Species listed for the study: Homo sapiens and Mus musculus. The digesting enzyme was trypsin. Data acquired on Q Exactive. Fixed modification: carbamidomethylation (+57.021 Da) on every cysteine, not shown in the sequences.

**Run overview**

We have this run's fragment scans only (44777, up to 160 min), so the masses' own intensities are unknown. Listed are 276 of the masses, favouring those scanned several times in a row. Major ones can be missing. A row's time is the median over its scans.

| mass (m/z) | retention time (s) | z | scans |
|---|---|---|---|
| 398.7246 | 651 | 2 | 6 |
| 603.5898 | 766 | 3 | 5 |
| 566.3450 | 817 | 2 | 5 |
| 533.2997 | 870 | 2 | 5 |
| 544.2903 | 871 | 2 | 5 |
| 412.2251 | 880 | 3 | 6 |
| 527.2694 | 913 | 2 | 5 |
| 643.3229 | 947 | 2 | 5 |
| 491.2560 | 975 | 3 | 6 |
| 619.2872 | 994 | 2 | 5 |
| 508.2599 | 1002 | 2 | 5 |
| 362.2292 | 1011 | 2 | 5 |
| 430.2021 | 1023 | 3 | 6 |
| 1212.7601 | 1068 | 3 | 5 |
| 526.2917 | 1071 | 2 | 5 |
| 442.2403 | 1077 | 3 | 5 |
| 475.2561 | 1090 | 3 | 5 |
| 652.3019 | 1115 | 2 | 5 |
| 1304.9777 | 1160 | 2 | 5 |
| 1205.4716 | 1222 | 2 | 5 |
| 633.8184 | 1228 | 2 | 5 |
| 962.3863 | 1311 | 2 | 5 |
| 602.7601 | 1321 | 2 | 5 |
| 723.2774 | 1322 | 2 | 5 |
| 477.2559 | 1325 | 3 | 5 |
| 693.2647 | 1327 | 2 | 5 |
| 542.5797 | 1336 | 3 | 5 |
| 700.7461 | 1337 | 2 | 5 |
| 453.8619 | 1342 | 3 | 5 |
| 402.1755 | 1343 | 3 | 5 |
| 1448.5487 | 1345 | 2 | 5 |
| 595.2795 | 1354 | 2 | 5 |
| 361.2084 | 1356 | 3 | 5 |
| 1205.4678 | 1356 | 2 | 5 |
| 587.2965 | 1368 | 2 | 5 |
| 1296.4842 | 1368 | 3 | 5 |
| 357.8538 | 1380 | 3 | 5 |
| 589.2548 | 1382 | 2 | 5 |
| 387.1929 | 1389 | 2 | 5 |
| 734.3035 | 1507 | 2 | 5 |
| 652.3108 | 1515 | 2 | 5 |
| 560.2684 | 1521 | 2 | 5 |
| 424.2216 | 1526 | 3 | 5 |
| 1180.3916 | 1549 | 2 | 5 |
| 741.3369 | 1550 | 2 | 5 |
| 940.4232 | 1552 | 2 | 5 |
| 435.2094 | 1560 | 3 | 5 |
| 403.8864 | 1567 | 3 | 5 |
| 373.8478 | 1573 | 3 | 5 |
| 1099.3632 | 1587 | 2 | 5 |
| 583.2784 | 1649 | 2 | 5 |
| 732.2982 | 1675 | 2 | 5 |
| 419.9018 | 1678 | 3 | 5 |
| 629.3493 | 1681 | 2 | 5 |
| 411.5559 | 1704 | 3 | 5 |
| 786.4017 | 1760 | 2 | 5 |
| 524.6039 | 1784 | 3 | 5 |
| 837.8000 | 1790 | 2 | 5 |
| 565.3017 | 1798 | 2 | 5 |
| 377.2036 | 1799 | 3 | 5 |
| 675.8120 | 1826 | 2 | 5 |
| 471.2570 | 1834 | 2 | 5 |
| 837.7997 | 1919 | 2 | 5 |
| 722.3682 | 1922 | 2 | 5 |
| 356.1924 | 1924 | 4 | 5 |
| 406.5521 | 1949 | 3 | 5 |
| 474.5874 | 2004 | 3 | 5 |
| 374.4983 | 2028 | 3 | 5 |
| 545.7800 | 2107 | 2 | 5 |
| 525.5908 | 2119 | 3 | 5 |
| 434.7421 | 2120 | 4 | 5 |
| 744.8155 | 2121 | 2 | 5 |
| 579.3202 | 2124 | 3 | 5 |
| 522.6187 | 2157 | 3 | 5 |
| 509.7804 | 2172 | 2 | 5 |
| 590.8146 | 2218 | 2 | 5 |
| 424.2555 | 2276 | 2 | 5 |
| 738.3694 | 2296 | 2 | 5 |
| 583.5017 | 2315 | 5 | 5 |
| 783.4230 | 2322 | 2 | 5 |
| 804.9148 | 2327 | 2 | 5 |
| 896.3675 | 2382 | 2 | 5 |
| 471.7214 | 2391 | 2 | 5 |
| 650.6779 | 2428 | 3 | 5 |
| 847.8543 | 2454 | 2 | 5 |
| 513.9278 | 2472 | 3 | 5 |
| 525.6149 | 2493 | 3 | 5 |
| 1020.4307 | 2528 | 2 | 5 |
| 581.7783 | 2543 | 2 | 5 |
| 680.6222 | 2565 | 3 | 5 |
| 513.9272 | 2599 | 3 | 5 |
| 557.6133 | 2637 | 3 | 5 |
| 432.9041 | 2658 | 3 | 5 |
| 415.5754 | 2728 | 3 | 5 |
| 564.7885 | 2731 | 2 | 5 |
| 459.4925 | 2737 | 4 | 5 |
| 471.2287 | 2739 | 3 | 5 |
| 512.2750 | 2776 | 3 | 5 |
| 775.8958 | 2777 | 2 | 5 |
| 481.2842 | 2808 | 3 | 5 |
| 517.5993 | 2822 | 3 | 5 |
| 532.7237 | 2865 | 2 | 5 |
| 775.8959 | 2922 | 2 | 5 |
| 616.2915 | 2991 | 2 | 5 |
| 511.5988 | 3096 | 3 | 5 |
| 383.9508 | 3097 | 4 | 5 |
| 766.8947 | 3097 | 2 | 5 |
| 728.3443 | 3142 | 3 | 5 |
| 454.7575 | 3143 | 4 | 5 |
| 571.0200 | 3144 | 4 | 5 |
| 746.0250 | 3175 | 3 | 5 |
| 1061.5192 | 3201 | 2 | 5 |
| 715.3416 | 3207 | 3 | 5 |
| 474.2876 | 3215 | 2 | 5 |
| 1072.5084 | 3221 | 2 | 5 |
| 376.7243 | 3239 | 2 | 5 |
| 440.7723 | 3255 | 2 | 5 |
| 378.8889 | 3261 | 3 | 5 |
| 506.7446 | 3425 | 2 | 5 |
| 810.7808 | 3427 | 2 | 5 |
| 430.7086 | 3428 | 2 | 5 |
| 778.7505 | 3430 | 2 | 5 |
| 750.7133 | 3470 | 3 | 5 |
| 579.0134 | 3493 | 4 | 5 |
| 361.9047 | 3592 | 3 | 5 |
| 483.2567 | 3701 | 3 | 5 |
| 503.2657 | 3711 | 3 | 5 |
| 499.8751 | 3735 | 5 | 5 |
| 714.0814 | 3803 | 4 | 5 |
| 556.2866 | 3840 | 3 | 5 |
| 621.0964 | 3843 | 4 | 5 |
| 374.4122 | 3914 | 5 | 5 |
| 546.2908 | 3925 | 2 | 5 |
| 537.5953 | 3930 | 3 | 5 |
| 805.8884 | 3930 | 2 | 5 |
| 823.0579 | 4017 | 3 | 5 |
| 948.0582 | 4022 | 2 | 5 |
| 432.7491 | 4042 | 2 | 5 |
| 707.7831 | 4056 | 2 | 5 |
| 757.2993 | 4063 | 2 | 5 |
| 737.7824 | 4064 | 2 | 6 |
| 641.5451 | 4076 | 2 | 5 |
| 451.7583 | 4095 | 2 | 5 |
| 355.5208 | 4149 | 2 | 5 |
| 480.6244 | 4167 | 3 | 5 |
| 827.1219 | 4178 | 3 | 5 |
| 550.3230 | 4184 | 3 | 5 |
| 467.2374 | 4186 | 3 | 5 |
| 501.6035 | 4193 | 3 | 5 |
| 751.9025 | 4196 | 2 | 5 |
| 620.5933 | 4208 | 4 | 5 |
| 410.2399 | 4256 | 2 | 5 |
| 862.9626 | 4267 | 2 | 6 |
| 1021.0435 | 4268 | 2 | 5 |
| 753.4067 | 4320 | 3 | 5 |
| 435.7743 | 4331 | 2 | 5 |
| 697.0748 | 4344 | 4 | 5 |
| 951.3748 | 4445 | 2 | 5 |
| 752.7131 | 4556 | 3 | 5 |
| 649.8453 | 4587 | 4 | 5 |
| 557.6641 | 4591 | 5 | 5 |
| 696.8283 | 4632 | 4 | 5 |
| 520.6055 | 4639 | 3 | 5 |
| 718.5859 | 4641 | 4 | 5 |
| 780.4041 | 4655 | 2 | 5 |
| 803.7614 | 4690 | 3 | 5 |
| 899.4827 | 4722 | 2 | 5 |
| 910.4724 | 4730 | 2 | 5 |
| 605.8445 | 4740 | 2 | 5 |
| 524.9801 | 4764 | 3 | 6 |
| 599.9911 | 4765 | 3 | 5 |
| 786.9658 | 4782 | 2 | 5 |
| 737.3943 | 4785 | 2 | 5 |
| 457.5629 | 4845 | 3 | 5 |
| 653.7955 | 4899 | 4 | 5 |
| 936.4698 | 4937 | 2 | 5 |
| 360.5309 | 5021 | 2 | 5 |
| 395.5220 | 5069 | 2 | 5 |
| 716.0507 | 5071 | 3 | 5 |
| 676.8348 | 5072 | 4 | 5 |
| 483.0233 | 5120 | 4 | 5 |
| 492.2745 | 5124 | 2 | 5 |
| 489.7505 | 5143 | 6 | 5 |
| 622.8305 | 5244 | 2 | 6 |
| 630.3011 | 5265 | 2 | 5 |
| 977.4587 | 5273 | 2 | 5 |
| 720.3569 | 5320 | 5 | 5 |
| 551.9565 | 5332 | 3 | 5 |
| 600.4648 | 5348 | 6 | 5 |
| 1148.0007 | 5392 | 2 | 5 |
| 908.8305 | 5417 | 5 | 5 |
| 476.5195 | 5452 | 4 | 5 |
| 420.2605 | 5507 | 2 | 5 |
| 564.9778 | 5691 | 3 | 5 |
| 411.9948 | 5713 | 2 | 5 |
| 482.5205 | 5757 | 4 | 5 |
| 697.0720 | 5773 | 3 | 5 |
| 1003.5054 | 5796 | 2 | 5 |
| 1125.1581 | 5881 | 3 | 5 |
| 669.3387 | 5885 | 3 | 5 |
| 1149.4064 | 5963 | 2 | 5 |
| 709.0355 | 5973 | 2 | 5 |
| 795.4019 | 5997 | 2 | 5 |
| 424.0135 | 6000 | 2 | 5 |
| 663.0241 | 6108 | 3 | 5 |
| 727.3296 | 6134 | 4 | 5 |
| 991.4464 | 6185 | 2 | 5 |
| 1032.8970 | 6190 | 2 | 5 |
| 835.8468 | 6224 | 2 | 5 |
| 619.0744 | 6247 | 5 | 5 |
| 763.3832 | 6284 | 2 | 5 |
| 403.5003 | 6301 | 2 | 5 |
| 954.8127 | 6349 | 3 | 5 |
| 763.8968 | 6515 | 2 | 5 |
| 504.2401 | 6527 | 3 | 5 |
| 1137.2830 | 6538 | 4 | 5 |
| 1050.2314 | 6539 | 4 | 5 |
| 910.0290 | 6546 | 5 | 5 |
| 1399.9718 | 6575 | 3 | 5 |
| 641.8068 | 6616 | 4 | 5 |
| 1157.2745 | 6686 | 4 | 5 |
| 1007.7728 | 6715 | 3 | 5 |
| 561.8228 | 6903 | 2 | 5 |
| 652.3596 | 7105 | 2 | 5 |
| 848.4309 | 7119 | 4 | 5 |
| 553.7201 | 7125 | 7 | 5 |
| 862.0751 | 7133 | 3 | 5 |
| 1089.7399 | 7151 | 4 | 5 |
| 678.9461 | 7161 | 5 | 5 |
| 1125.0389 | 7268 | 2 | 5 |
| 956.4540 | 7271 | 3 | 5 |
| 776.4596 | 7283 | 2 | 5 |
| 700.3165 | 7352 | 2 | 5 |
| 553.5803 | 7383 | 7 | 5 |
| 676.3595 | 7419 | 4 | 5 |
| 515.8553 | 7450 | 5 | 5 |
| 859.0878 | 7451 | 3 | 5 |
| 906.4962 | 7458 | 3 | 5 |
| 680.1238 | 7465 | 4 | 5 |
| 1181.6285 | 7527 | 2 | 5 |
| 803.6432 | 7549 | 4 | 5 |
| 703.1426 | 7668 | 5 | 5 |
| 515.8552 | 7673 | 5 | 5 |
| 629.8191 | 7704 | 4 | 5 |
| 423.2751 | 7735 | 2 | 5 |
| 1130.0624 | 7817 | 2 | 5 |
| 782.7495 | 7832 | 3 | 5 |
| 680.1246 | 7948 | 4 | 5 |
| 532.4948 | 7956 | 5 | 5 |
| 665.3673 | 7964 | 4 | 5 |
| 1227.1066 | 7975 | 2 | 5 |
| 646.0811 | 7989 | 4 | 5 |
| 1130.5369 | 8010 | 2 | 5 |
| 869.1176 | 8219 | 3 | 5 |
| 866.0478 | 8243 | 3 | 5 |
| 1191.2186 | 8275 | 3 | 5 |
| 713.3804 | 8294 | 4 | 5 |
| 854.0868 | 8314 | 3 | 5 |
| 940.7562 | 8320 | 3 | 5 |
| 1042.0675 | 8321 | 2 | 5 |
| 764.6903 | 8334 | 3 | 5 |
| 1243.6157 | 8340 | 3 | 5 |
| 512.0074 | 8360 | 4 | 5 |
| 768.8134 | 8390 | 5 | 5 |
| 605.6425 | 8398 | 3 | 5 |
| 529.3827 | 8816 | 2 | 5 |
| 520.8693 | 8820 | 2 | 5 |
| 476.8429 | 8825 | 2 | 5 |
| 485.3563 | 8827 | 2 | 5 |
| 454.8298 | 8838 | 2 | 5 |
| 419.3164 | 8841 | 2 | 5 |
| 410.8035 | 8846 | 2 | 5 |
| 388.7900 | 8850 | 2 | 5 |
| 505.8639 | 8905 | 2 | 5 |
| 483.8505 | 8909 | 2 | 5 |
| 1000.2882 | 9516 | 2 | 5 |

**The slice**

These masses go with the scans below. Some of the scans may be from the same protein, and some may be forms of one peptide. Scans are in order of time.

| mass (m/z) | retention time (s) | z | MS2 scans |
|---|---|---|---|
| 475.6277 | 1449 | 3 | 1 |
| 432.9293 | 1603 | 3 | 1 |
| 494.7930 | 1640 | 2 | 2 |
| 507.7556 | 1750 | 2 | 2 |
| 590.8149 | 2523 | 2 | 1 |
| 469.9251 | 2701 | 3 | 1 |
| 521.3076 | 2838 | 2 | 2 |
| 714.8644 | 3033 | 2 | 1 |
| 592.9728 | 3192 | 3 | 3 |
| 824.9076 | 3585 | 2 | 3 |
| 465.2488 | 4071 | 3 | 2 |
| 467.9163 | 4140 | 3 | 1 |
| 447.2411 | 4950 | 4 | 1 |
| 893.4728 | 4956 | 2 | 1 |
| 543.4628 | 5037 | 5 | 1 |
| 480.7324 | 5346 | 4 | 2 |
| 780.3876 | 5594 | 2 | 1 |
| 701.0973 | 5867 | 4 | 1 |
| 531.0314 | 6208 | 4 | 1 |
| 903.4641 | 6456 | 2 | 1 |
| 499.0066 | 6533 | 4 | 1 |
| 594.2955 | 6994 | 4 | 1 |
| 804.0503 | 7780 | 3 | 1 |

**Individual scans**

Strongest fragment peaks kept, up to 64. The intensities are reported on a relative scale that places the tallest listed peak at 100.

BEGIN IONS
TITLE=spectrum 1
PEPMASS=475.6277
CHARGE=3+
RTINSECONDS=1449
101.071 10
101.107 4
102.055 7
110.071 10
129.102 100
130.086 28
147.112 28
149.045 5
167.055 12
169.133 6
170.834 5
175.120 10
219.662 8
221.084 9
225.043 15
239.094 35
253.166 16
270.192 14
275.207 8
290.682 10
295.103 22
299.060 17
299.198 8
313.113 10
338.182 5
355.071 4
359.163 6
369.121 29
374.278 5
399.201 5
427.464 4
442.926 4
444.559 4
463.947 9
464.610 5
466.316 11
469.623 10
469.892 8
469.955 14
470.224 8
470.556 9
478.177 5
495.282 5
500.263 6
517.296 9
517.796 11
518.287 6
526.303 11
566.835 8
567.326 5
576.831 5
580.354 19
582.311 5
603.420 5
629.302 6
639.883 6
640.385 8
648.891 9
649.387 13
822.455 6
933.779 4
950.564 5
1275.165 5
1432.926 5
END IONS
Best candidate: LRPVNQNKTVKK
Est. probability: 99%
Protein: RNA-binding protein FXR1 (FXR1, P51114, Homo sapiens)
Marked peaks: imm(Q) = 101.07, imm(K) = 101.11, y1-H2O+ = 129.10, y1-NH3+ = 130.09, y1+ = 147.11, b3-H2O++ = 175.12, b2-NH3+ = 253.17, b2+ = 270.19, y2+ = 275.21, b5++ = 290.68, y3+ = 374.28, b4+ = 466.32, precursor-H2O+++ = 469.62, precursor-NH3+++ = 469.96, b9-H2O++ = 517.30, b9-H2O++ iso1 = 517.80, b9++ = 526.30, b10-H2O++ = 566.84, b10-NH3++ = 567.33, b5+ = 580.35, y5+ = 603.42, b11++ = 639.88, b11++ iso1 = 640.39, b7+ = 822.46

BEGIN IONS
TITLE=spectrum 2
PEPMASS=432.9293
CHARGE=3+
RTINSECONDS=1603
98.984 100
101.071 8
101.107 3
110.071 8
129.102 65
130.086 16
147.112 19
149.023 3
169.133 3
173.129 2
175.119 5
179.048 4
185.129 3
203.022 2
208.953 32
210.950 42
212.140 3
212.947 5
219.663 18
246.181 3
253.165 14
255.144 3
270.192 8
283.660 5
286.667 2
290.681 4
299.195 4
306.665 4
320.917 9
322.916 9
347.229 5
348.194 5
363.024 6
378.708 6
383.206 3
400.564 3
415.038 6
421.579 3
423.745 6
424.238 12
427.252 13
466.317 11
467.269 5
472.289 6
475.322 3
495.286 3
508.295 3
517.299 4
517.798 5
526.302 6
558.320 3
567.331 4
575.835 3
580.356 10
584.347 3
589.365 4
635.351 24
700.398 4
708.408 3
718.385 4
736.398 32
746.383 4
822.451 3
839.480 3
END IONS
Against scan 1, the neutral mass is about 128.10 Da lighter. The peaks in common include scan 1's b2+, b4+, b5+, b5++, b7+, b9++ and y1+. Moved by the same mass, divided by the ion's charge: that scan's b11++ to 575.84 (b10++ here), y3+ to 246.18 (y2+ here), y5+ to 475.32 (y4+ here).
Best candidate: LRPVNQNKTVK
Est. probability: 99%
Protein: RNA-binding protein FXR1 (FXR1, P51114, Homo sapiens)
Marked peaks: imm(Q) = 101.07, imm(K) = 101.11, y1-H2O+ = 129.10, y1-NH3+ = 130.09, y1+ = 147.11, b3-H2O++ = 175.12, y2+ = 246.18, b2-NH3+ = 253.17, b2+ = 270.19, b5++ = 290.68, y3+ = 347.23, precursor-NH3+++ = 427.25, b4+ = 466.32, b8-NH3++ = 467.27, y4+ = 475.32, b9-H2O++ = 517.30, b9-H2O++ iso1 = 517.80, b9++ = 526.30, b10-NH3++ = 567.33, b10++ = 575.84, b5+ = 580.36, y5+ = 589.37, y6-NH3+ = 700.40, b6+ = 708.41, b7+ = 822.45

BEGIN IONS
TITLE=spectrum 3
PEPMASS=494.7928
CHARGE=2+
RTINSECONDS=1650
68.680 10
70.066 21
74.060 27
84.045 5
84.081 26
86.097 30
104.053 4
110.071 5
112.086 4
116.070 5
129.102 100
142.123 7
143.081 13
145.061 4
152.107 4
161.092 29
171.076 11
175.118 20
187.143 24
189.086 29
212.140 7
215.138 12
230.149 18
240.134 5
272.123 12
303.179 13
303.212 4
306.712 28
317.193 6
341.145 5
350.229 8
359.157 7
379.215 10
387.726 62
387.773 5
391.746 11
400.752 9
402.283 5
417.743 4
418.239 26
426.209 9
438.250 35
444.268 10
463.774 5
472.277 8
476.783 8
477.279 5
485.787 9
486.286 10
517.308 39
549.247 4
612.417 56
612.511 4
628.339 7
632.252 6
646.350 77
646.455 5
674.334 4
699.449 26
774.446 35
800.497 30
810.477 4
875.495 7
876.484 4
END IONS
Best candidate: LTKEVTAAR
Est. probability: 99%
Protein: Pre-mRNA-processing factor 19 (PRPF19, Q9UMS4, Homo sapiens)
Marked peaks: imm(T) = 74.06, imm(E-H2O) = 84.05, imm(K-NH3) = 84.08, imm(L/I) = 86.10, imm(R-NH3) = 112.09, y1+ = 175.12, a2+ = 187.14, b2+ = 215.14, y3+ = 317.19, y7-NH3++ = 379.22, y7++ = 387.73, y4+ = 418.24, y8++ = 438.25, b4+ = 472.28, precursor-H2O++ = 485.79, precursor-H2O++ iso1 = 486.29, y5+ = 517.31, y6-H2O+ = 628.34, y6+ = 646.35, y7+ = 774.45, y8+ = 875.50

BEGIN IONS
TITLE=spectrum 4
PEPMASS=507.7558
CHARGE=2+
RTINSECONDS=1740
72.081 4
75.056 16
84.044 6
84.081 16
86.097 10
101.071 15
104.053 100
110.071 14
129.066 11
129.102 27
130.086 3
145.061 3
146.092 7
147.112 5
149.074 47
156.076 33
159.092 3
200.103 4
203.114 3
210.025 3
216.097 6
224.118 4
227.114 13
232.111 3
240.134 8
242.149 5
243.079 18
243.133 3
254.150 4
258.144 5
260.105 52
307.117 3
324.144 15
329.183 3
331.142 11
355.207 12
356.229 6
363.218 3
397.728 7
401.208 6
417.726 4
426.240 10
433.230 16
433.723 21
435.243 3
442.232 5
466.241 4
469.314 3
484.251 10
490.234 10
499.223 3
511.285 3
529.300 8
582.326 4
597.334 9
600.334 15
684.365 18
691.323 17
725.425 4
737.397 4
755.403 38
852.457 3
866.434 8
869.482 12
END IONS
Best candidate: MQASIEKAH
Est. probability: 99%
Protein: Nucleophosmin (Npm1, Q5BL09, Mus musculus)
Marked peaks: imm(E-H2O) = 84.04, imm(K-NH3) = 84.08, imm(L/I) = 86.10, imm(Q) = 101.07, imm(M) = 104.05, imm(H) = 110.07, y1+ = 156.08, int. QA = 200.10, y2+ = 227.11, a2+ = 232.11, int. EK-H2O = 240.13, b2-NH3+ = 243.08, int. IE = 243.13, int. EK = 258.14, b2+ = 260.11, int. EKA = 329.18, b3+ = 331.14, y3+ = 355.21, y8-H2O++ = 433.23, y8-NH3++ = 433.72, y8++ = 442.23, y4-H2O+ = 466.24, y4+ = 484.25, y5+ = 597.33, y6+ = 684.37, y7-H2O+ = 737.40, y7+ = 755.40, y8-NH3+ = 866.43

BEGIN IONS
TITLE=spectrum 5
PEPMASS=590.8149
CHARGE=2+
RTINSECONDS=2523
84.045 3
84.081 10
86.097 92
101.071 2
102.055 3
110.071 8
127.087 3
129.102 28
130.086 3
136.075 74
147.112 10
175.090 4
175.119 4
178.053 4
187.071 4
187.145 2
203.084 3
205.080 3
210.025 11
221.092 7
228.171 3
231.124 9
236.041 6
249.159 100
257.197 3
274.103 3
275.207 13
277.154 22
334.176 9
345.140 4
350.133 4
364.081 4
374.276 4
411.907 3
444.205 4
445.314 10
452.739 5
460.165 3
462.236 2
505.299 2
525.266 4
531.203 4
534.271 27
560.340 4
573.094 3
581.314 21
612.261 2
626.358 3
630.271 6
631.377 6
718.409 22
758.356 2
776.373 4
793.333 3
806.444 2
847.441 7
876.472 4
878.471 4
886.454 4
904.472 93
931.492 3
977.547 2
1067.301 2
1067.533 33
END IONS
Best candidate: IYGESADAVKK
Est. probability: 99%
Protein: RNA-binding protein FXR1 (FXR1, P51114, Homo sapiens)
Marked peaks: imm(E-H2O) = 84.05, imm(K-NH3) = 84.08, imm(L/I) = 86.10, imm(E) = 102.06, y1-H2O+ = 129.10, y1-NH3+ = 130.09, imm(Y) = 136.08, y1+ = 147.11, int. GE = 187.07, int. YG = 221.09, int. VK = 228.17, a2+ = 249.16, y2-H2O+ = 257.20, int. GES = 274.10, y2+ = 275.21, b2+ = 277.15, b3+ = 334.18, int. GESA = 345.14, int. YGE = 350.13, y3+ = 374.28, y4+ = 445.31, y9++ = 452.74, y10-H2O++ = 525.27, y10++ = 534.27, y5+ = 560.34, y6+ = 631.38, y7+ = 718.41, y9-H2O+ = 886.45, y9+ = 904.47, y10+ = 1067.53

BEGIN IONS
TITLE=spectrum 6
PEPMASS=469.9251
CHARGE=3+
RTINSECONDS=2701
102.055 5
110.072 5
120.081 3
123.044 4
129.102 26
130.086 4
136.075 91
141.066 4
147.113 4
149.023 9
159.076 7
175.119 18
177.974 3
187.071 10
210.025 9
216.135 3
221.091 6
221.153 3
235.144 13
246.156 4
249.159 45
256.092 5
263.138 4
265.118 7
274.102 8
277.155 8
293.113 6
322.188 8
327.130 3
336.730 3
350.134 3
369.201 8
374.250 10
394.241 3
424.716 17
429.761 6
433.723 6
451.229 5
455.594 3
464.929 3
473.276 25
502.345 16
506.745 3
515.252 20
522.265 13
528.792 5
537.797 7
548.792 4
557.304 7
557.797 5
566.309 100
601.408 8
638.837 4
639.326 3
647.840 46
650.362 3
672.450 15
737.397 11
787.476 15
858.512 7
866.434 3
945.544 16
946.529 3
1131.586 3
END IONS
Relative to scan 5, this peptide measures about 227.14 Da heavier. Shared peaks include scan 5's b2+. Moved by the same mass: scan 5's y1+ to 374.25 (y3+ here), y2+ to 502.35 (y4+ here), y3+ to 601.41 (y5+ here), y4+ to 672.45 (y6+ here), y5+ to 787.48 (y7+ here).
Best candidate: IYGESADAVKKAR
Est. probability: 99%
Protein: RNA-binding protein FXR1 (FXR1, P51114, Homo sapiens)
Marked peaks: imm(E) = 102.06, imm(Y) = 136.08, int. SA-H2O = 141.07, int. SA = 159.08, y1+ = 175.12, int. GE = 187.07, int. YG = 221.09, y2+ = 246.16, a2+ = 249.16, int. GES-H2O = 256.09, int. GES = 274.10, b2+ = 277.16, y6++ = 336.73, int. YGE = 350.13, y3+ = 374.25, y7++ = 394.24, y8++ = 429.76, y9++ = 473.28, y4+ = 502.35, y10-H2O++ = 528.79, y10++ = 537.80, y11-H2O++ = 557.30, y11-NH3++ = 557.80, y11++ = 566.31, y5+ = 601.41, y12-H2O++ = 638.84, y12-NH3++ = 639.33, y12++ = 647.84, y6+ = 672.45, y7+ = 787.48, y8+ = 858.51, y9+ = 945.54

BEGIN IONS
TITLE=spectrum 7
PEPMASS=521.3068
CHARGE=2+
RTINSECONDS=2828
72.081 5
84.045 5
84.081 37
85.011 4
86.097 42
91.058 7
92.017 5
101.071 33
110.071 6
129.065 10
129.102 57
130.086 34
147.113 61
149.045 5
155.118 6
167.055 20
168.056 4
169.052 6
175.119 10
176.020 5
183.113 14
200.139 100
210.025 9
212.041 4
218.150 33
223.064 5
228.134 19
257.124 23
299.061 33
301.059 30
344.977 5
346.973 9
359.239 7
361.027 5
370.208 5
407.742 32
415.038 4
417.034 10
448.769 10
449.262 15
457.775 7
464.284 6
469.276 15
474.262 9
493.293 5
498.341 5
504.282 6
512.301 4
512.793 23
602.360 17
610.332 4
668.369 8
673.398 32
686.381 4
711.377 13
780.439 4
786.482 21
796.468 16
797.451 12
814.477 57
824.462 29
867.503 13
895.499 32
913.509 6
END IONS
Best candidate: NLPRETLAK
Est. probability: 99%
Protein: RNA-binding protein FXR1 (FXR1, P51114, Homo sapiens)
Marked peaks: imm(E-H2O) = 84.05, imm(K-NH3) = 84.08, imm(L/I) = 86.10, y1-H2O+ = 129.10, y1-NH3+ = 130.09, y1+ = 147.11, a2+ = 200.14, y2+ = 218.15, b2+ = 228.13, y7++ = 407.74, y8++ = 464.28, precursor-H2O++ = 512.30, precursor-NH3++ = 512.79, b5+ = 610.33, int. PRETLA = 668.37, b6+ = 711.38, y7-H2O+ = 796.47, y7-NH3+ = 797.45, y7+ = 814.48, b7+ = 824.46, a8+ = 867.50, b8+ = 895.50
Likely interfering peptide: GAQLAKDIAR/2 at m/z 521.80, with b2+ = 129.07, y1+ = 175.12, b3+ = 257.12, y3+ = 359.24, b4+ = 370.21, y5+ = 602.36, y6+ = 673.40, y7+ = 786.48

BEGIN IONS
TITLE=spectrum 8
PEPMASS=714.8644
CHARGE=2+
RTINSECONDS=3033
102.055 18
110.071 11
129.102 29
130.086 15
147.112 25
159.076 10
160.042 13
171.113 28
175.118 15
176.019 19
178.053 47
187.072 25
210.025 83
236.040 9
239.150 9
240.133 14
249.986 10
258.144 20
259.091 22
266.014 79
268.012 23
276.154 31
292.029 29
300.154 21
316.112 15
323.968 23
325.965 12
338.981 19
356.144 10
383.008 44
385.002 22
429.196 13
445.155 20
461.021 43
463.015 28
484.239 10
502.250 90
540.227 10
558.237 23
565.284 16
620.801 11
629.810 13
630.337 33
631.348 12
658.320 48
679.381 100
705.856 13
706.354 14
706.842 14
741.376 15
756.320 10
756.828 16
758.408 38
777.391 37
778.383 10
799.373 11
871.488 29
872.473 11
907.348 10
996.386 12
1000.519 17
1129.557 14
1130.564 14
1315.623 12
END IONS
Best candidate: IGEEEIQKPEEK
Est. probability: 99%
Protein: Splicing factor 3A subunit 1 (SF3A1, Q15459, Homo sapiens)
Marked peaks: imm(E) = 102.06, y1-H2O+ = 129.10, y1-NH3+ = 130.09, y1+ = 147.11, b2+ = 171.11, y2-H2O+ = 258.14, y2+ = 276.15, b3+ = 300.15, int. GEE = 316.11, int. PEE = 356.14, b4+ = 429.20, int. GEEE = 445.16, y4-H2O+ = 484.24, y4+ = 502.25, b5-H2O+ = 540.23, b5+ = 558.24, y9++ = 565.28, y10-H2O++ = 620.80, y10++ = 629.81, y5+ = 630.34, y11++ = 658.32, precursor-H2O++ = 705.86, precursor-NH3++ = 706.35, y6-NH3+ = 741.38, y6+ = 758.41, b7+ = 799.37, y7+ = 871.49, y8+ = 1000.52, y9+ = 1129.56, y9+ iso1 = 1130.56, y11+ = 1315.62

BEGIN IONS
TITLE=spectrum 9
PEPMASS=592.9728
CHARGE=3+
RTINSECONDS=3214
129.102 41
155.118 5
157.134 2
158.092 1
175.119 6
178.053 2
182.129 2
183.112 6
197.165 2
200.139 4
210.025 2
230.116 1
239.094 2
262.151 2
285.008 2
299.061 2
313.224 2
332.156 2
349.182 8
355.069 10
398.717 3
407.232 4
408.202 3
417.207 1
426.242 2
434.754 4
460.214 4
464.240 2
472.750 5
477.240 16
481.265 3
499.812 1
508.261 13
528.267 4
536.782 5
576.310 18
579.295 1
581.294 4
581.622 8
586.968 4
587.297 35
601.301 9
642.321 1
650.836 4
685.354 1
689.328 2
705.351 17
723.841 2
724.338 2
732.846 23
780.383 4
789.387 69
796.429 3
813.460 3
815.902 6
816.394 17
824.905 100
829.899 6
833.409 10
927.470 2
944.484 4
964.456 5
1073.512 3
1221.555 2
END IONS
Best candidate: KALSRQEMQEVQSSR
Est. probability: 99%
Protein: Heterogeneous nuclear ribonucleoproteins A2/B1 (HNRNPA2B1, P22626, Homo sapiens)
Marked peaks: y1-NH3+ = 158.09, y1+ = 175.12, b2-H2O+ = 182.13, b2-NH3+ = 183.11, b2+ = 200.14, y4-H2O++ = 230.12, y2+ = 262.15, b3+ = 313.22, y3-NH3+ = 332.16, y3+ = 349.18, b7-NH3++ = 398.72, b7++ = 407.23, y7-H2O++ = 408.20, y7++ = 417.21, y4-NH3+ = 460.21, b8-NH3++ = 464.24, b8++ = 472.75, y4+ = 477.24, b9-NH3++ = 528.27, b9++ = 536.78, y5+ = 576.31, precursor-H2O+++ = 586.97, precursor-NH3+++ = 587.30, b10++ = 601.30, b11-NH3++ = 642.32, b11++ = 650.84, y11++ = 689.33, y6+ = 705.35, y12-H2O++ = 723.84, y12-NH3++ = 724.34, y12++ = 732.85, y13-H2O++ = 780.38, y13++ = 789.39, b7-NH3+ = 796.43, b7+ = 813.46, y14-H2O++ = 815.90, y14++ = 824.91, y7+ = 833.41, b8-NH3+ = 927.47, y8+ = 964.46, y10+ = 1221.56

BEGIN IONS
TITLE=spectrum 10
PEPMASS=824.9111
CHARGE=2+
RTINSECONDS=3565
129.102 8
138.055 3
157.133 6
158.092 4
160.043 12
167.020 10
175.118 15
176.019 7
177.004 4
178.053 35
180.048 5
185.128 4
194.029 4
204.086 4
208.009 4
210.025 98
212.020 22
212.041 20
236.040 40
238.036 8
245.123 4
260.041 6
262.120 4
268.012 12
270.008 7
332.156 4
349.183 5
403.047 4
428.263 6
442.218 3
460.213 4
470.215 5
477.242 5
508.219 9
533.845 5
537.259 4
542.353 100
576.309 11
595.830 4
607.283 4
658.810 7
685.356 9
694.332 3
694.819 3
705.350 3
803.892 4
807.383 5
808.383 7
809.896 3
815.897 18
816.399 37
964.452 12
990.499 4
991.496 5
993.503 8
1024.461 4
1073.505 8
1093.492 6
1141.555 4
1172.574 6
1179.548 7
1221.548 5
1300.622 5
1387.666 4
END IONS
Against scan 9, the neutral mass is about 128.09 Da lighter. Shared peaks include scan 9's y1+, y3+, y4+, y5+, y6+, y8+ and y10+. Moved by the same mass, divided by the ion's charge: scan 9's b7+ to 685.36 (b6+ here), b10++ to 537.26 (b9++ here).
Best candidate: ALSRQEMQEVQSSR
Est. probability: 99%
Protein: Heterogeneous nuclear ribonucleoproteins A2/B1 (HNRNPA2B1, P22626, Homo sapiens)
Marked peaks: a2+ = 157.13, y1-NH3+ = 158.09, y1+ = 175.12, b2+ = 185.13, y2-NH3+ = 245.12, y3-NH3+ = 332.16, y3+ = 349.18, b4+ = 428.26, y4-NH3+ = 460.21, y4+ = 477.24, b9++ = 537.26, y5+ = 576.31, b6+ = 685.36, b12++ = 694.33, y6+ = 705.35, precursor-H2O++ = 815.90, b7+ = 816.40, y8+ = 964.45, b9+ = 1073.51, y9+ = 1093.49, b10+ = 1172.57, y10+ = 1221.55, b11+ = 1300.62, b12+ = 1387.67

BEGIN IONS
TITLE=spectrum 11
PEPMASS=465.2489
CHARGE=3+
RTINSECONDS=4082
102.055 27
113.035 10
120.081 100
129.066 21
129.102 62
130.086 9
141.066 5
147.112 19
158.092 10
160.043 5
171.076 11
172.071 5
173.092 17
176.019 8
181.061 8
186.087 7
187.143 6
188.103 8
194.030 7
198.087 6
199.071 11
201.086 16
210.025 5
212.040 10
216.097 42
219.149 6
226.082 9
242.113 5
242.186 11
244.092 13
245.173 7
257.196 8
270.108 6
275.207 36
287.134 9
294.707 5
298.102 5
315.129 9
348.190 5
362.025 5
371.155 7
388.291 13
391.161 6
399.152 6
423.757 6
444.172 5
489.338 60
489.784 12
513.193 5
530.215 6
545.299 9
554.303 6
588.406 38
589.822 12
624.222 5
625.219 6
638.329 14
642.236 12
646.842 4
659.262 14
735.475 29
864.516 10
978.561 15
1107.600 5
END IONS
Best candidate: TNAENEFVTIKK
Est. probability: 99%
Protein: Keratin, type II cytoskeletal 1 (KRT1, P04264, Homo sapiens) (or a close relative), a common contaminant
Marked peaks: imm(E) = 102.06, imm(F) = 120.08, y1-H2O+ = 129.10, y1-NH3+ = 130.09, y1+ = 147.11, int. NA-CO = 158.09, int. AE-CO = 173.09, int. NA = 186.09, a2+ = 188.10, b2-H2O+ = 198.09, b2-NH3+ = 199.07, int. AE = 201.09, b2+ = 216.10, int. EN-H2O = 226.08, int. IK = 242.19, int. EN = 244.09, y4++ = 245.17, y2-H2O+ = 257.20, b3-NH3+ = 270.11, y2+ = 275.21, b3+ = 287.13, y5++ = 294.71, int. NAE = 315.13, int. FVT = 348.19, y3+ = 388.29, int. NEF = 391.16, b4-NH3+ = 399.15, y7-H2O++ = 423.76, int. AENE = 444.17, y4+ = 489.34, y8++ = 489.78, b5-NH3+ = 513.19, b5+ = 530.22, y9-H2O++ = 545.30, y9++ = 554.30, y5+ = 588.41, y10++ = 589.82, y11-NH3++ = 638.33, b6-NH3+ = 642.24, y11++ = 646.84, b6+ = 659.26, y6+ = 735.48, y7+ = 864.52, y8+ = 978.56, y9+ = 1107.60

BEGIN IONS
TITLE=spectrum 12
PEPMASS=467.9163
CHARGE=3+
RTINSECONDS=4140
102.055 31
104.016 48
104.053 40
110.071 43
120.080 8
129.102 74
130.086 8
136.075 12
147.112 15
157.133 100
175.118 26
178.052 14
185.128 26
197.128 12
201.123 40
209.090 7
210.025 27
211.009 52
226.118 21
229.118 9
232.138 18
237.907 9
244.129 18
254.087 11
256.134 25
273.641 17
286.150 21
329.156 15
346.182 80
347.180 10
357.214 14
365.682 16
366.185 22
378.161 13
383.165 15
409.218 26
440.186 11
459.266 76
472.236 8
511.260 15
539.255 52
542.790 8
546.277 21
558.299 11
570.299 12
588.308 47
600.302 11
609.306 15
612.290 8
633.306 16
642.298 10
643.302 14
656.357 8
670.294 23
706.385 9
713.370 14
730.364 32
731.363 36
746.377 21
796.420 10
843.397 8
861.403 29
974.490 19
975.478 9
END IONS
Best candidate: ALDKLDGTEINGR
Est. probability: 99%
Protein: Serine/arginine-rich splicing factor 6 (SRSF6, Q13247, Homo sapiens)
Marked peaks: imm(E) = 102.06, a2+ = 157.13, y1+ = 175.12, b2+ = 185.13, y2+ = 232.14, y3-NH3+ = 329.16, y3+ = 346.18, int. LDK = 357.21, y4+ = 459.27, b9++ = 472.24, y10-H2O++ = 542.79, y5-H2O+ = 570.30, y5+ = 588.31, y11-H2O++ = 600.30, y11++ = 609.31, b6+ = 656.36, y7+ = 746.38, b8-H2O+ = 796.42, y8-H2O+ = 843.40, y8+ = 861.40, y9+ = 974.49

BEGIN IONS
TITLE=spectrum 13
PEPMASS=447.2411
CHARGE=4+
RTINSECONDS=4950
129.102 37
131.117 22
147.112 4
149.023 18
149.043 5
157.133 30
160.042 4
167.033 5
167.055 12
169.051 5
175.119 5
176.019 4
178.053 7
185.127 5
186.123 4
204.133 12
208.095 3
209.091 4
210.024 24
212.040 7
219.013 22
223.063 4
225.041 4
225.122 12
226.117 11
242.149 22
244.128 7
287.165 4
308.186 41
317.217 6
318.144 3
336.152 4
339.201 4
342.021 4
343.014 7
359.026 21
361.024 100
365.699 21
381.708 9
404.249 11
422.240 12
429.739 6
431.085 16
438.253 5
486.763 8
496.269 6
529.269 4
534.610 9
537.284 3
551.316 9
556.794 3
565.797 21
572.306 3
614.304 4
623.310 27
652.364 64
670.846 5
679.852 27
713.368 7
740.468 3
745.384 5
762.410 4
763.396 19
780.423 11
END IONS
Best candidate: ALDKLDGTEIN[+0.9840]GRNIR
Est. probability: 99%
Protein: Serine/arginine-rich splicing factor 6 (SRSF6, Q13247, Homo sapiens)
Marked peaks: a2+ = 157.13, y1+ = 175.12, b2+ = 185.13, y5++ = 308.19, y6++ = 365.70, y7++ = 422.24, y8++ = 486.76, y13+++ = 496.27, y14+++ = 534.61, y9++ = 537.28, y10-H2O++ = 556.79, y10++ = 565.80, y15+++ = 572.31, y11-H2O++ = 614.30, y11++ = 623.31, y12-H2O++ = 670.85, y12++ = 679.85, y6-NH3+ = 713.37

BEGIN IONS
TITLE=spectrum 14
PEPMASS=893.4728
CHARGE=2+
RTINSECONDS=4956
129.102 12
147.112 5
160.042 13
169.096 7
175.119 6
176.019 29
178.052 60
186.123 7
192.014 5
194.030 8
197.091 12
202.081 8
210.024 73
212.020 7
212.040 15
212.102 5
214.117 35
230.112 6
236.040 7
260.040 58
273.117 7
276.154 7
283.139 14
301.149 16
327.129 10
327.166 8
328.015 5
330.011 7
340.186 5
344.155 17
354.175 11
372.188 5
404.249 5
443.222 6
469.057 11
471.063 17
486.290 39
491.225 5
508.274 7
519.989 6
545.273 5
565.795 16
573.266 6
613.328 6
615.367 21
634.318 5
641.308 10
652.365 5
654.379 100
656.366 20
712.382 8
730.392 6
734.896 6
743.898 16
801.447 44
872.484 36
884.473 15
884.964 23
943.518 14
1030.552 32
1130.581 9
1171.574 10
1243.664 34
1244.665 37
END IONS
Best candidate: ALDKLDGTEIN[+0.9840]GRNIR
Est. probability: 45%
Protein: Serine/arginine-rich splicing factor 6 (SRSF6, Q13247, Homo sapiens), if the peptide is right
Marked peaks: y1+ = 175.12, y10++ = 565.80, y5+ = 615.37, b6+ = 656.37, y6+ = 730.39, y13-H2O++ = 734.90, y13++ = 743.90, precursor-H2O++ = 884.47, precursor-NH3++ = 884.96, y10+ = 1130.58, b11+ = 1171.57

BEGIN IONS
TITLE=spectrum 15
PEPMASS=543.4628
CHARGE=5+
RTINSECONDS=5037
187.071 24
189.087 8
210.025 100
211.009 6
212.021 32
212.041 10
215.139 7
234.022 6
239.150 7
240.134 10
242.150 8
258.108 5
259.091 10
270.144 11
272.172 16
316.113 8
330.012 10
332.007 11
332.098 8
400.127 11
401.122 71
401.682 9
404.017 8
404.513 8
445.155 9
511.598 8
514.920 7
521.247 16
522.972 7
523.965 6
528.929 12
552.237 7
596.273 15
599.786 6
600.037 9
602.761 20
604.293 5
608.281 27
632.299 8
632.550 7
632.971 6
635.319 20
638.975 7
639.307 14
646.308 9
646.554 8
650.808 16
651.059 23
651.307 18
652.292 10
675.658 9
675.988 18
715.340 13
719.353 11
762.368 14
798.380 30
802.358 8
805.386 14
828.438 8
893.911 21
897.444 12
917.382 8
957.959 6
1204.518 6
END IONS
Best candidate: IGEEEIQKPEEKVTWDGHSGSMAR
Est. probability: 99%
Protein: Splicing factor 3A subunit 1 (SF3A1, Q15459, Homo sapiens)
Marked peaks: int. GEE = 316.11, y8++ = 401.68, int. GEEE = 445.16, y5+ = 521.25, y10++ = 552.24, y16+++ = 596.27, y11++ = 602.76, y6+ = 608.28, y17+++ = 638.98, y17+++ iso1 = 639.31, y12++ = 652.29, y19+++ = 719.35, y20+++ = 762.37, y8+ = 802.36, y21+++ = 805.39, y16++ = 893.91, y9+ = 917.38, y17++ = 957.96, y11+ = 1204.52

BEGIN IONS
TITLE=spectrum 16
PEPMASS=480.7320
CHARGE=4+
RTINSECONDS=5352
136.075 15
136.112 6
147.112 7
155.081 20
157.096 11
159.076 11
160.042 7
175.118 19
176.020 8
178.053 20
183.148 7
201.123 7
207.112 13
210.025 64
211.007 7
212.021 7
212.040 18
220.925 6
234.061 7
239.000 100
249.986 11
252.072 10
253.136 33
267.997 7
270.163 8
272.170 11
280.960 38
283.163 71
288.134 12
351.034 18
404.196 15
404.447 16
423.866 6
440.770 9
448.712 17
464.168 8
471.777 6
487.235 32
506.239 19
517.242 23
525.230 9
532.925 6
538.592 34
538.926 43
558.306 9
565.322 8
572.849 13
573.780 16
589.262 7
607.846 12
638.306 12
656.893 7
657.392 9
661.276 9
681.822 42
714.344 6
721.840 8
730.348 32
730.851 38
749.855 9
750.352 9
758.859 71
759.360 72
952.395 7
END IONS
Best candidate: unassigned

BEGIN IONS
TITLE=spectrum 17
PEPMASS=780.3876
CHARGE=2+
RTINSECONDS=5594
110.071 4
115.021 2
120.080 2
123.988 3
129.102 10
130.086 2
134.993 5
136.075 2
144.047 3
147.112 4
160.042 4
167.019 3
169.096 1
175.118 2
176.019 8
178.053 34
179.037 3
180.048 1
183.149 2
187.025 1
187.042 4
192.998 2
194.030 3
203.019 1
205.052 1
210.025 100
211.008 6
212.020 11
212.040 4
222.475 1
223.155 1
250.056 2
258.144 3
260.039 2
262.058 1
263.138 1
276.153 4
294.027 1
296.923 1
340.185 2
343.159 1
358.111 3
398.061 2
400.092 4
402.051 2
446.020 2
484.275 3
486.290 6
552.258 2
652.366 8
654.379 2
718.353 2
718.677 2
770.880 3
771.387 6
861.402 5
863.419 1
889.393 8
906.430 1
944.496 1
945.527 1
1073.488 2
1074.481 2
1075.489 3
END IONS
Best candidate: unidentified

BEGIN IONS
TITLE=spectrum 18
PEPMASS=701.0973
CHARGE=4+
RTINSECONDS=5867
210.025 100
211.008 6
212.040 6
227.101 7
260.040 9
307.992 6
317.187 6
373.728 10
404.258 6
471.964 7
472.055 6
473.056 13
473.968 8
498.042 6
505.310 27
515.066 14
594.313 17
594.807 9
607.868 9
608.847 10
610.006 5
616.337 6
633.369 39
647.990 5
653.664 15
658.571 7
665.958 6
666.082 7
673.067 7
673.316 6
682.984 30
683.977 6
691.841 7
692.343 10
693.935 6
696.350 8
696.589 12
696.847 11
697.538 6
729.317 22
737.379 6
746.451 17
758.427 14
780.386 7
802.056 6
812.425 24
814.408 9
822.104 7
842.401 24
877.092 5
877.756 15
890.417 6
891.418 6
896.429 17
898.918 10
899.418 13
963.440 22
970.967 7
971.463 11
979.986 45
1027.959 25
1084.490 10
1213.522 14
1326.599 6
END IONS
Best candidate: unknown

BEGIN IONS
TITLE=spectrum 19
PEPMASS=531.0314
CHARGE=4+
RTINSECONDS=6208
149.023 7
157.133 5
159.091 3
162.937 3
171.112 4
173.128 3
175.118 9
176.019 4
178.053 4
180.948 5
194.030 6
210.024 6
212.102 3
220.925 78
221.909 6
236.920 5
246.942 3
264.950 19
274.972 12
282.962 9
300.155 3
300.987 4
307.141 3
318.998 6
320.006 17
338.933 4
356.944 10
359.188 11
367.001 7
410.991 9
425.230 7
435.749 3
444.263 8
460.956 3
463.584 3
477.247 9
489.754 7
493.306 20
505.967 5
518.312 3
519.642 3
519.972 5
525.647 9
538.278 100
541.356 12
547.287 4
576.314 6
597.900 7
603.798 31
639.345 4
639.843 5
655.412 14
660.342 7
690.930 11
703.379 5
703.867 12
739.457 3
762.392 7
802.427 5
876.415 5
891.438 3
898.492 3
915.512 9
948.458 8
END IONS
Best candidate: KLKTEDSLMPEEEFLRR
Est. probability: 99%
Protein: Splicing factor 3A subunit 1 (SF3A1, Q15459, Homo sapiens)
Marked peaks: y1+ = 175.12, y8+++ = 359.19, y6++ = 425.23, y7++ = 489.75, y8++ = 538.28, y9++ = 603.80, y10++ = 660.34, y5-NH3+ = 703.38, b7+ = 802.43, y14++ = 876.42, b8-NH3+ = 898.49, b8+ = 915.51

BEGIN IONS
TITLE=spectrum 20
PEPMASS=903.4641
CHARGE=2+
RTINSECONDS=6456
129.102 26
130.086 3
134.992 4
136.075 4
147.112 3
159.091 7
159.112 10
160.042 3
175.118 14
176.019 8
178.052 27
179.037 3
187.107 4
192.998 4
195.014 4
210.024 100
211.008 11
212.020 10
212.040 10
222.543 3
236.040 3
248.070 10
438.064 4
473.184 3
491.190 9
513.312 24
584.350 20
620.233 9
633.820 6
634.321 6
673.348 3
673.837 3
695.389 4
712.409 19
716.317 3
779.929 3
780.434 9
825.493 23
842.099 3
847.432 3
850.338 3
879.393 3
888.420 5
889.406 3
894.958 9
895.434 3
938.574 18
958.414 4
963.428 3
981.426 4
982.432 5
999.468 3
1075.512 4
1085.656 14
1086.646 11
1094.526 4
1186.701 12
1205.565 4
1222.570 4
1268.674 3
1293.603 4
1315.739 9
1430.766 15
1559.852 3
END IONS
Best candidate: SCKDETFLLQAPLQR
Est. probability: 99%
Protein: Transcription initiation factor TFIID subunit 4 (TAF4, O00268, Homo sapiens)
Marked peaks: y1+ = 175.12, b2+ = 248.07, b4-H2O+ = 473.18, b4+ = 491.19, y4+ = 513.31, y5+ = 584.35, b5+ = 620.23, y6-NH3+ = 695.39, y6+ = 712.41, y13++ = 779.93, y7+ = 825.49, b7-H2O+ = 850.34, precursor-NH3++ = 894.96, y8+ = 938.57, b8-H2O+ = 963.43, b8+ = 981.43, b8+ iso1 = 982.43, y9+ = 1085.66, b9+ = 1094.53, y10+ = 1186.70, b10-NH3+ = 1205.57, b10+ = 1222.57, b11+ = 1293.60, y11+ = 1315.74, y12+ = 1430.77

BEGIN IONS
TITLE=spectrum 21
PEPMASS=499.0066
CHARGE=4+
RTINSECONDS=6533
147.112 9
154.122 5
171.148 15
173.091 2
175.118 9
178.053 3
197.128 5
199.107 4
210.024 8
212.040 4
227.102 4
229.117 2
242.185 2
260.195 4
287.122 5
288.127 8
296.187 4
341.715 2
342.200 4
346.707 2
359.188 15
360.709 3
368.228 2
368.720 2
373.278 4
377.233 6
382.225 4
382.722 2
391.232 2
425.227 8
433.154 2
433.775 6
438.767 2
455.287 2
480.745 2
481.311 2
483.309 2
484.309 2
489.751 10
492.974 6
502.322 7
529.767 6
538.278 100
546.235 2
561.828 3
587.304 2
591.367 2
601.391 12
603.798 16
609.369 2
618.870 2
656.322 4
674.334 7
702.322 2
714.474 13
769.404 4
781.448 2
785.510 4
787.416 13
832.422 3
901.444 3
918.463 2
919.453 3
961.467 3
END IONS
Compared with scan 19, this peptide measures about 128.10 Da lighter. Shared peaks include that scan's y1+, y6++, y7++, y8++, y8+++ and y9++. Moved by the same mass: scan 19's b7+ to 674.33 (b6+ here), b8+ to 787.42 (b7+ here).
Best candidate: LKTEDSLMPEEEFLRR
Est. probability: 99%
Protein: Splicing factor 3A subunit 1 (SF3A1, Q15459, Homo sapiens)
Marked peaks: y1+ = 175.12, int. PE-CO = 199.11, int. PE = 227.10, b2+ = 242.19, y4++ = 296.19, y8+++ = 359.19, y5++ = 360.71, y6++ = 425.23, int. TEDS = 433.15, y7-H2O++ = 480.75, y7++ = 489.75, y8-NH3++ = 529.77, y8++ = 538.28, b5+ = 587.30, y4+ = 591.37, y9++ = 603.80, b6-H2O+ = 656.32, b6+ = 674.33, b7-H2O+ = 769.40, b7+ = 787.42, y6-NH3+ = 832.42, b8+ = 918.46, y7-NH3+ = 961.47

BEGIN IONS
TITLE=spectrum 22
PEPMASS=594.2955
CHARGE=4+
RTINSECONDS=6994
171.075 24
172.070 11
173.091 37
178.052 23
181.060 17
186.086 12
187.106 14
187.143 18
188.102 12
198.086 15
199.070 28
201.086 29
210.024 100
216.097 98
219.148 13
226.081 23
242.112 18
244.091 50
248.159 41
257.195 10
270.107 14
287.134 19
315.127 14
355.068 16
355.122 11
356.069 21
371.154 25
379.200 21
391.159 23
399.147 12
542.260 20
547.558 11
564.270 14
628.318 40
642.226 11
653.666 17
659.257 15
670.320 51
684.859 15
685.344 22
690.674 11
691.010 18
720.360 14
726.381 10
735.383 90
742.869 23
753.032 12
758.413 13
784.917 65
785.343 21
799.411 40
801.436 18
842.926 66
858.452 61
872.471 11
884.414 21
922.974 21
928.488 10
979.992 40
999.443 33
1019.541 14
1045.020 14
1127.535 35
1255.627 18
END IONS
Compared with scan 11, this peptide measures about 980.43 Da heavier. Recurring here: that scan's b2+, b3+ and b6+. Moved by the same mass, divided by the ion's charge: scan 11's y1+ to 1127.54 (y10+ here), y2+ to 1255.63 (y11+ here), y4++ to 735.38 (y13++ here), y5++ to 784.92 (y14++ here), y8++ to 979.99 (y17++ here).
Best candidate: TNAENEFVTIKKDVDGAYMTK
Est. probability: 99%
Protein: Keratin, type II cytoskeletal 1 (KRT1, P04264, Homo sapiens) (or a close relative), a common contaminant
Marked peaks: int. AE-CO = 173.09, int. NA = 186.09, a2+ = 188.10, b2-H2O+ = 198.09, b2-NH3+ = 199.07, int. AE = 201.09, b2+ = 216.10, int. EN-H2O = 226.08, int. EN = 244.09, y2+ = 248.16, int. KK = 257.20, b3-NH3+ = 270.11, b3+ = 287.13, int. NAE = 315.13, y3+ = 379.20, int. NEF = 391.16, b4-NH3+ = 399.15, y4+ = 542.26, y10++ = 564.27, y11++ = 628.32, y17+++ = 653.67, b6+ = 659.26, y6+ = 670.32, y12++ = 684.86, y19+++ = 720.36, y13-H2O++ = 726.38, y13++ = 735.38, y14++ = 784.92, y7+ = 785.34, y15++ = 858.45, y8+ = 884.41, y16++ = 922.97, y17++ = 979.99, y9+ = 999.44, y10+ = 1127.54, y11+ = 1255.63

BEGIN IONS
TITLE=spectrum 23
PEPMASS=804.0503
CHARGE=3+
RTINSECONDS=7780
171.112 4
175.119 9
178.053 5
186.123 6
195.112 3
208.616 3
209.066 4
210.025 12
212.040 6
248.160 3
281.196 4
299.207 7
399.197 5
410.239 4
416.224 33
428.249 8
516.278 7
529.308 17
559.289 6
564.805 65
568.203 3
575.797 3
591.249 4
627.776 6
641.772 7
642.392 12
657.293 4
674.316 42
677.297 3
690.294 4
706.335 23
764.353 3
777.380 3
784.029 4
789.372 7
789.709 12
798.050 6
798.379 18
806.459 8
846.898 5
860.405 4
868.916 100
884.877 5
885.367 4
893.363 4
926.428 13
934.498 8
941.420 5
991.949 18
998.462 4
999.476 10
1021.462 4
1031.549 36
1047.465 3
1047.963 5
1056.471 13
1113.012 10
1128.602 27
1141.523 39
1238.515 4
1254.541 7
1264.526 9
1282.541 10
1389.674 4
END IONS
Best candidate: no reliable match

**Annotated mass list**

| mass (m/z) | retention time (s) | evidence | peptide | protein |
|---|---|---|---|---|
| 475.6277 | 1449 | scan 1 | LRPVNQNKTVKK | FXR1 |
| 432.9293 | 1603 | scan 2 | LRPVNQNKTVK | FXR1 |
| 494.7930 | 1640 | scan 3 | LTKEVTAAR | PRPF19 |
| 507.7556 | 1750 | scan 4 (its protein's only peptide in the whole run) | MQASIEKAH | Npm1 (rests on one peptide) |
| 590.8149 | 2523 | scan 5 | IYGESADAVKK | FXR1 |
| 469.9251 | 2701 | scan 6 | IYGESADAVKKAR | FXR1 |
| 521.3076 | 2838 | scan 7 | NLPRETLAK | FXR1 |
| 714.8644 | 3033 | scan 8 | IGEEEIQKPEEK | SF3A1 |
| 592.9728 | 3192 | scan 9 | KALSRQEMQEVQSSR | HNRNPA2B1 |
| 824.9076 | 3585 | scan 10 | ALSRQEMQEVQSSR | HNRNPA2B1 |
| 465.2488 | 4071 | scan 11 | TNAENEFVTIKK | KRT1 of Homo sapiens (or a close relative), a contaminant |
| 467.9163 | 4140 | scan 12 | ALDKLDGTEINGR | SRSF6 |
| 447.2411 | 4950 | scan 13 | ALDKLDGTEIN[+0.9840]GRNIR | SRSF6 |
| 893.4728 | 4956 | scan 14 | ALDKLDGTEIN[+0.9840]GRNIR (only a guess) | SRSF6, if the peptide is right |
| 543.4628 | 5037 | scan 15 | IGEEEIQKPEEKVTWDGHSGSMAR | SF3A1 |
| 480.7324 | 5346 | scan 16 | unknown | - |
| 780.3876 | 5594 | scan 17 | unknown | - |
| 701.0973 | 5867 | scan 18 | unknown | - |
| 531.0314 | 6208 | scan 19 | KLKTEDSLMPEEEFLRR | SF3A1 |
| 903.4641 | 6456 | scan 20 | SCKDETFLLQAPLQR | TAF4 |
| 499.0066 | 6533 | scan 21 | LKTEDSLMPEEEFLRR | SF3A1 |
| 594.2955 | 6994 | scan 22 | TNAENEFVTIKKDVDGAYMTK | KRT1 of Homo sapiens (or a close relative), a contaminant |
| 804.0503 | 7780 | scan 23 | unknown | - |

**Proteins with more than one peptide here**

- Scans 1, 2, 5, 6 and 7: 5 peptides of RNA-binding protein FXR1 (FXR1, P51114, Homo sapiens). These scans cover residues 112-123, 264-276 and 552-560 of its 621 residues.
- Scans 8, 15, 19 and 21: 4 peptides of Splicing factor 3A subunit 1 (SF3A1, Q15459, Homo sapiens). These scans cover residues 488-511 and 684-700 of its 793 residues.
- Scans 9 and 10: 2 peptides of Heterogeneous nuclear ribonucleoproteins A2/B1 (HNRNPA2B1, P22626, Homo sapiens). These scans cover residues 186-200 of its 353 residues.
- Scans 11 and 22: 2 peptides of Keratin, type II cytoskeletal 1 (KRT1, P04264, Homo sapiens), a common contaminant. These scans cover residues 278-298 of its 644 residues.
- Scans 12 and 13: 2 peptides of Serine/arginine-rich splicing factor 6 (SRSF6, Q13247, Homo sapiens). These scans cover residues 162-177 of its 344 residues. Scan 14 may belong here too.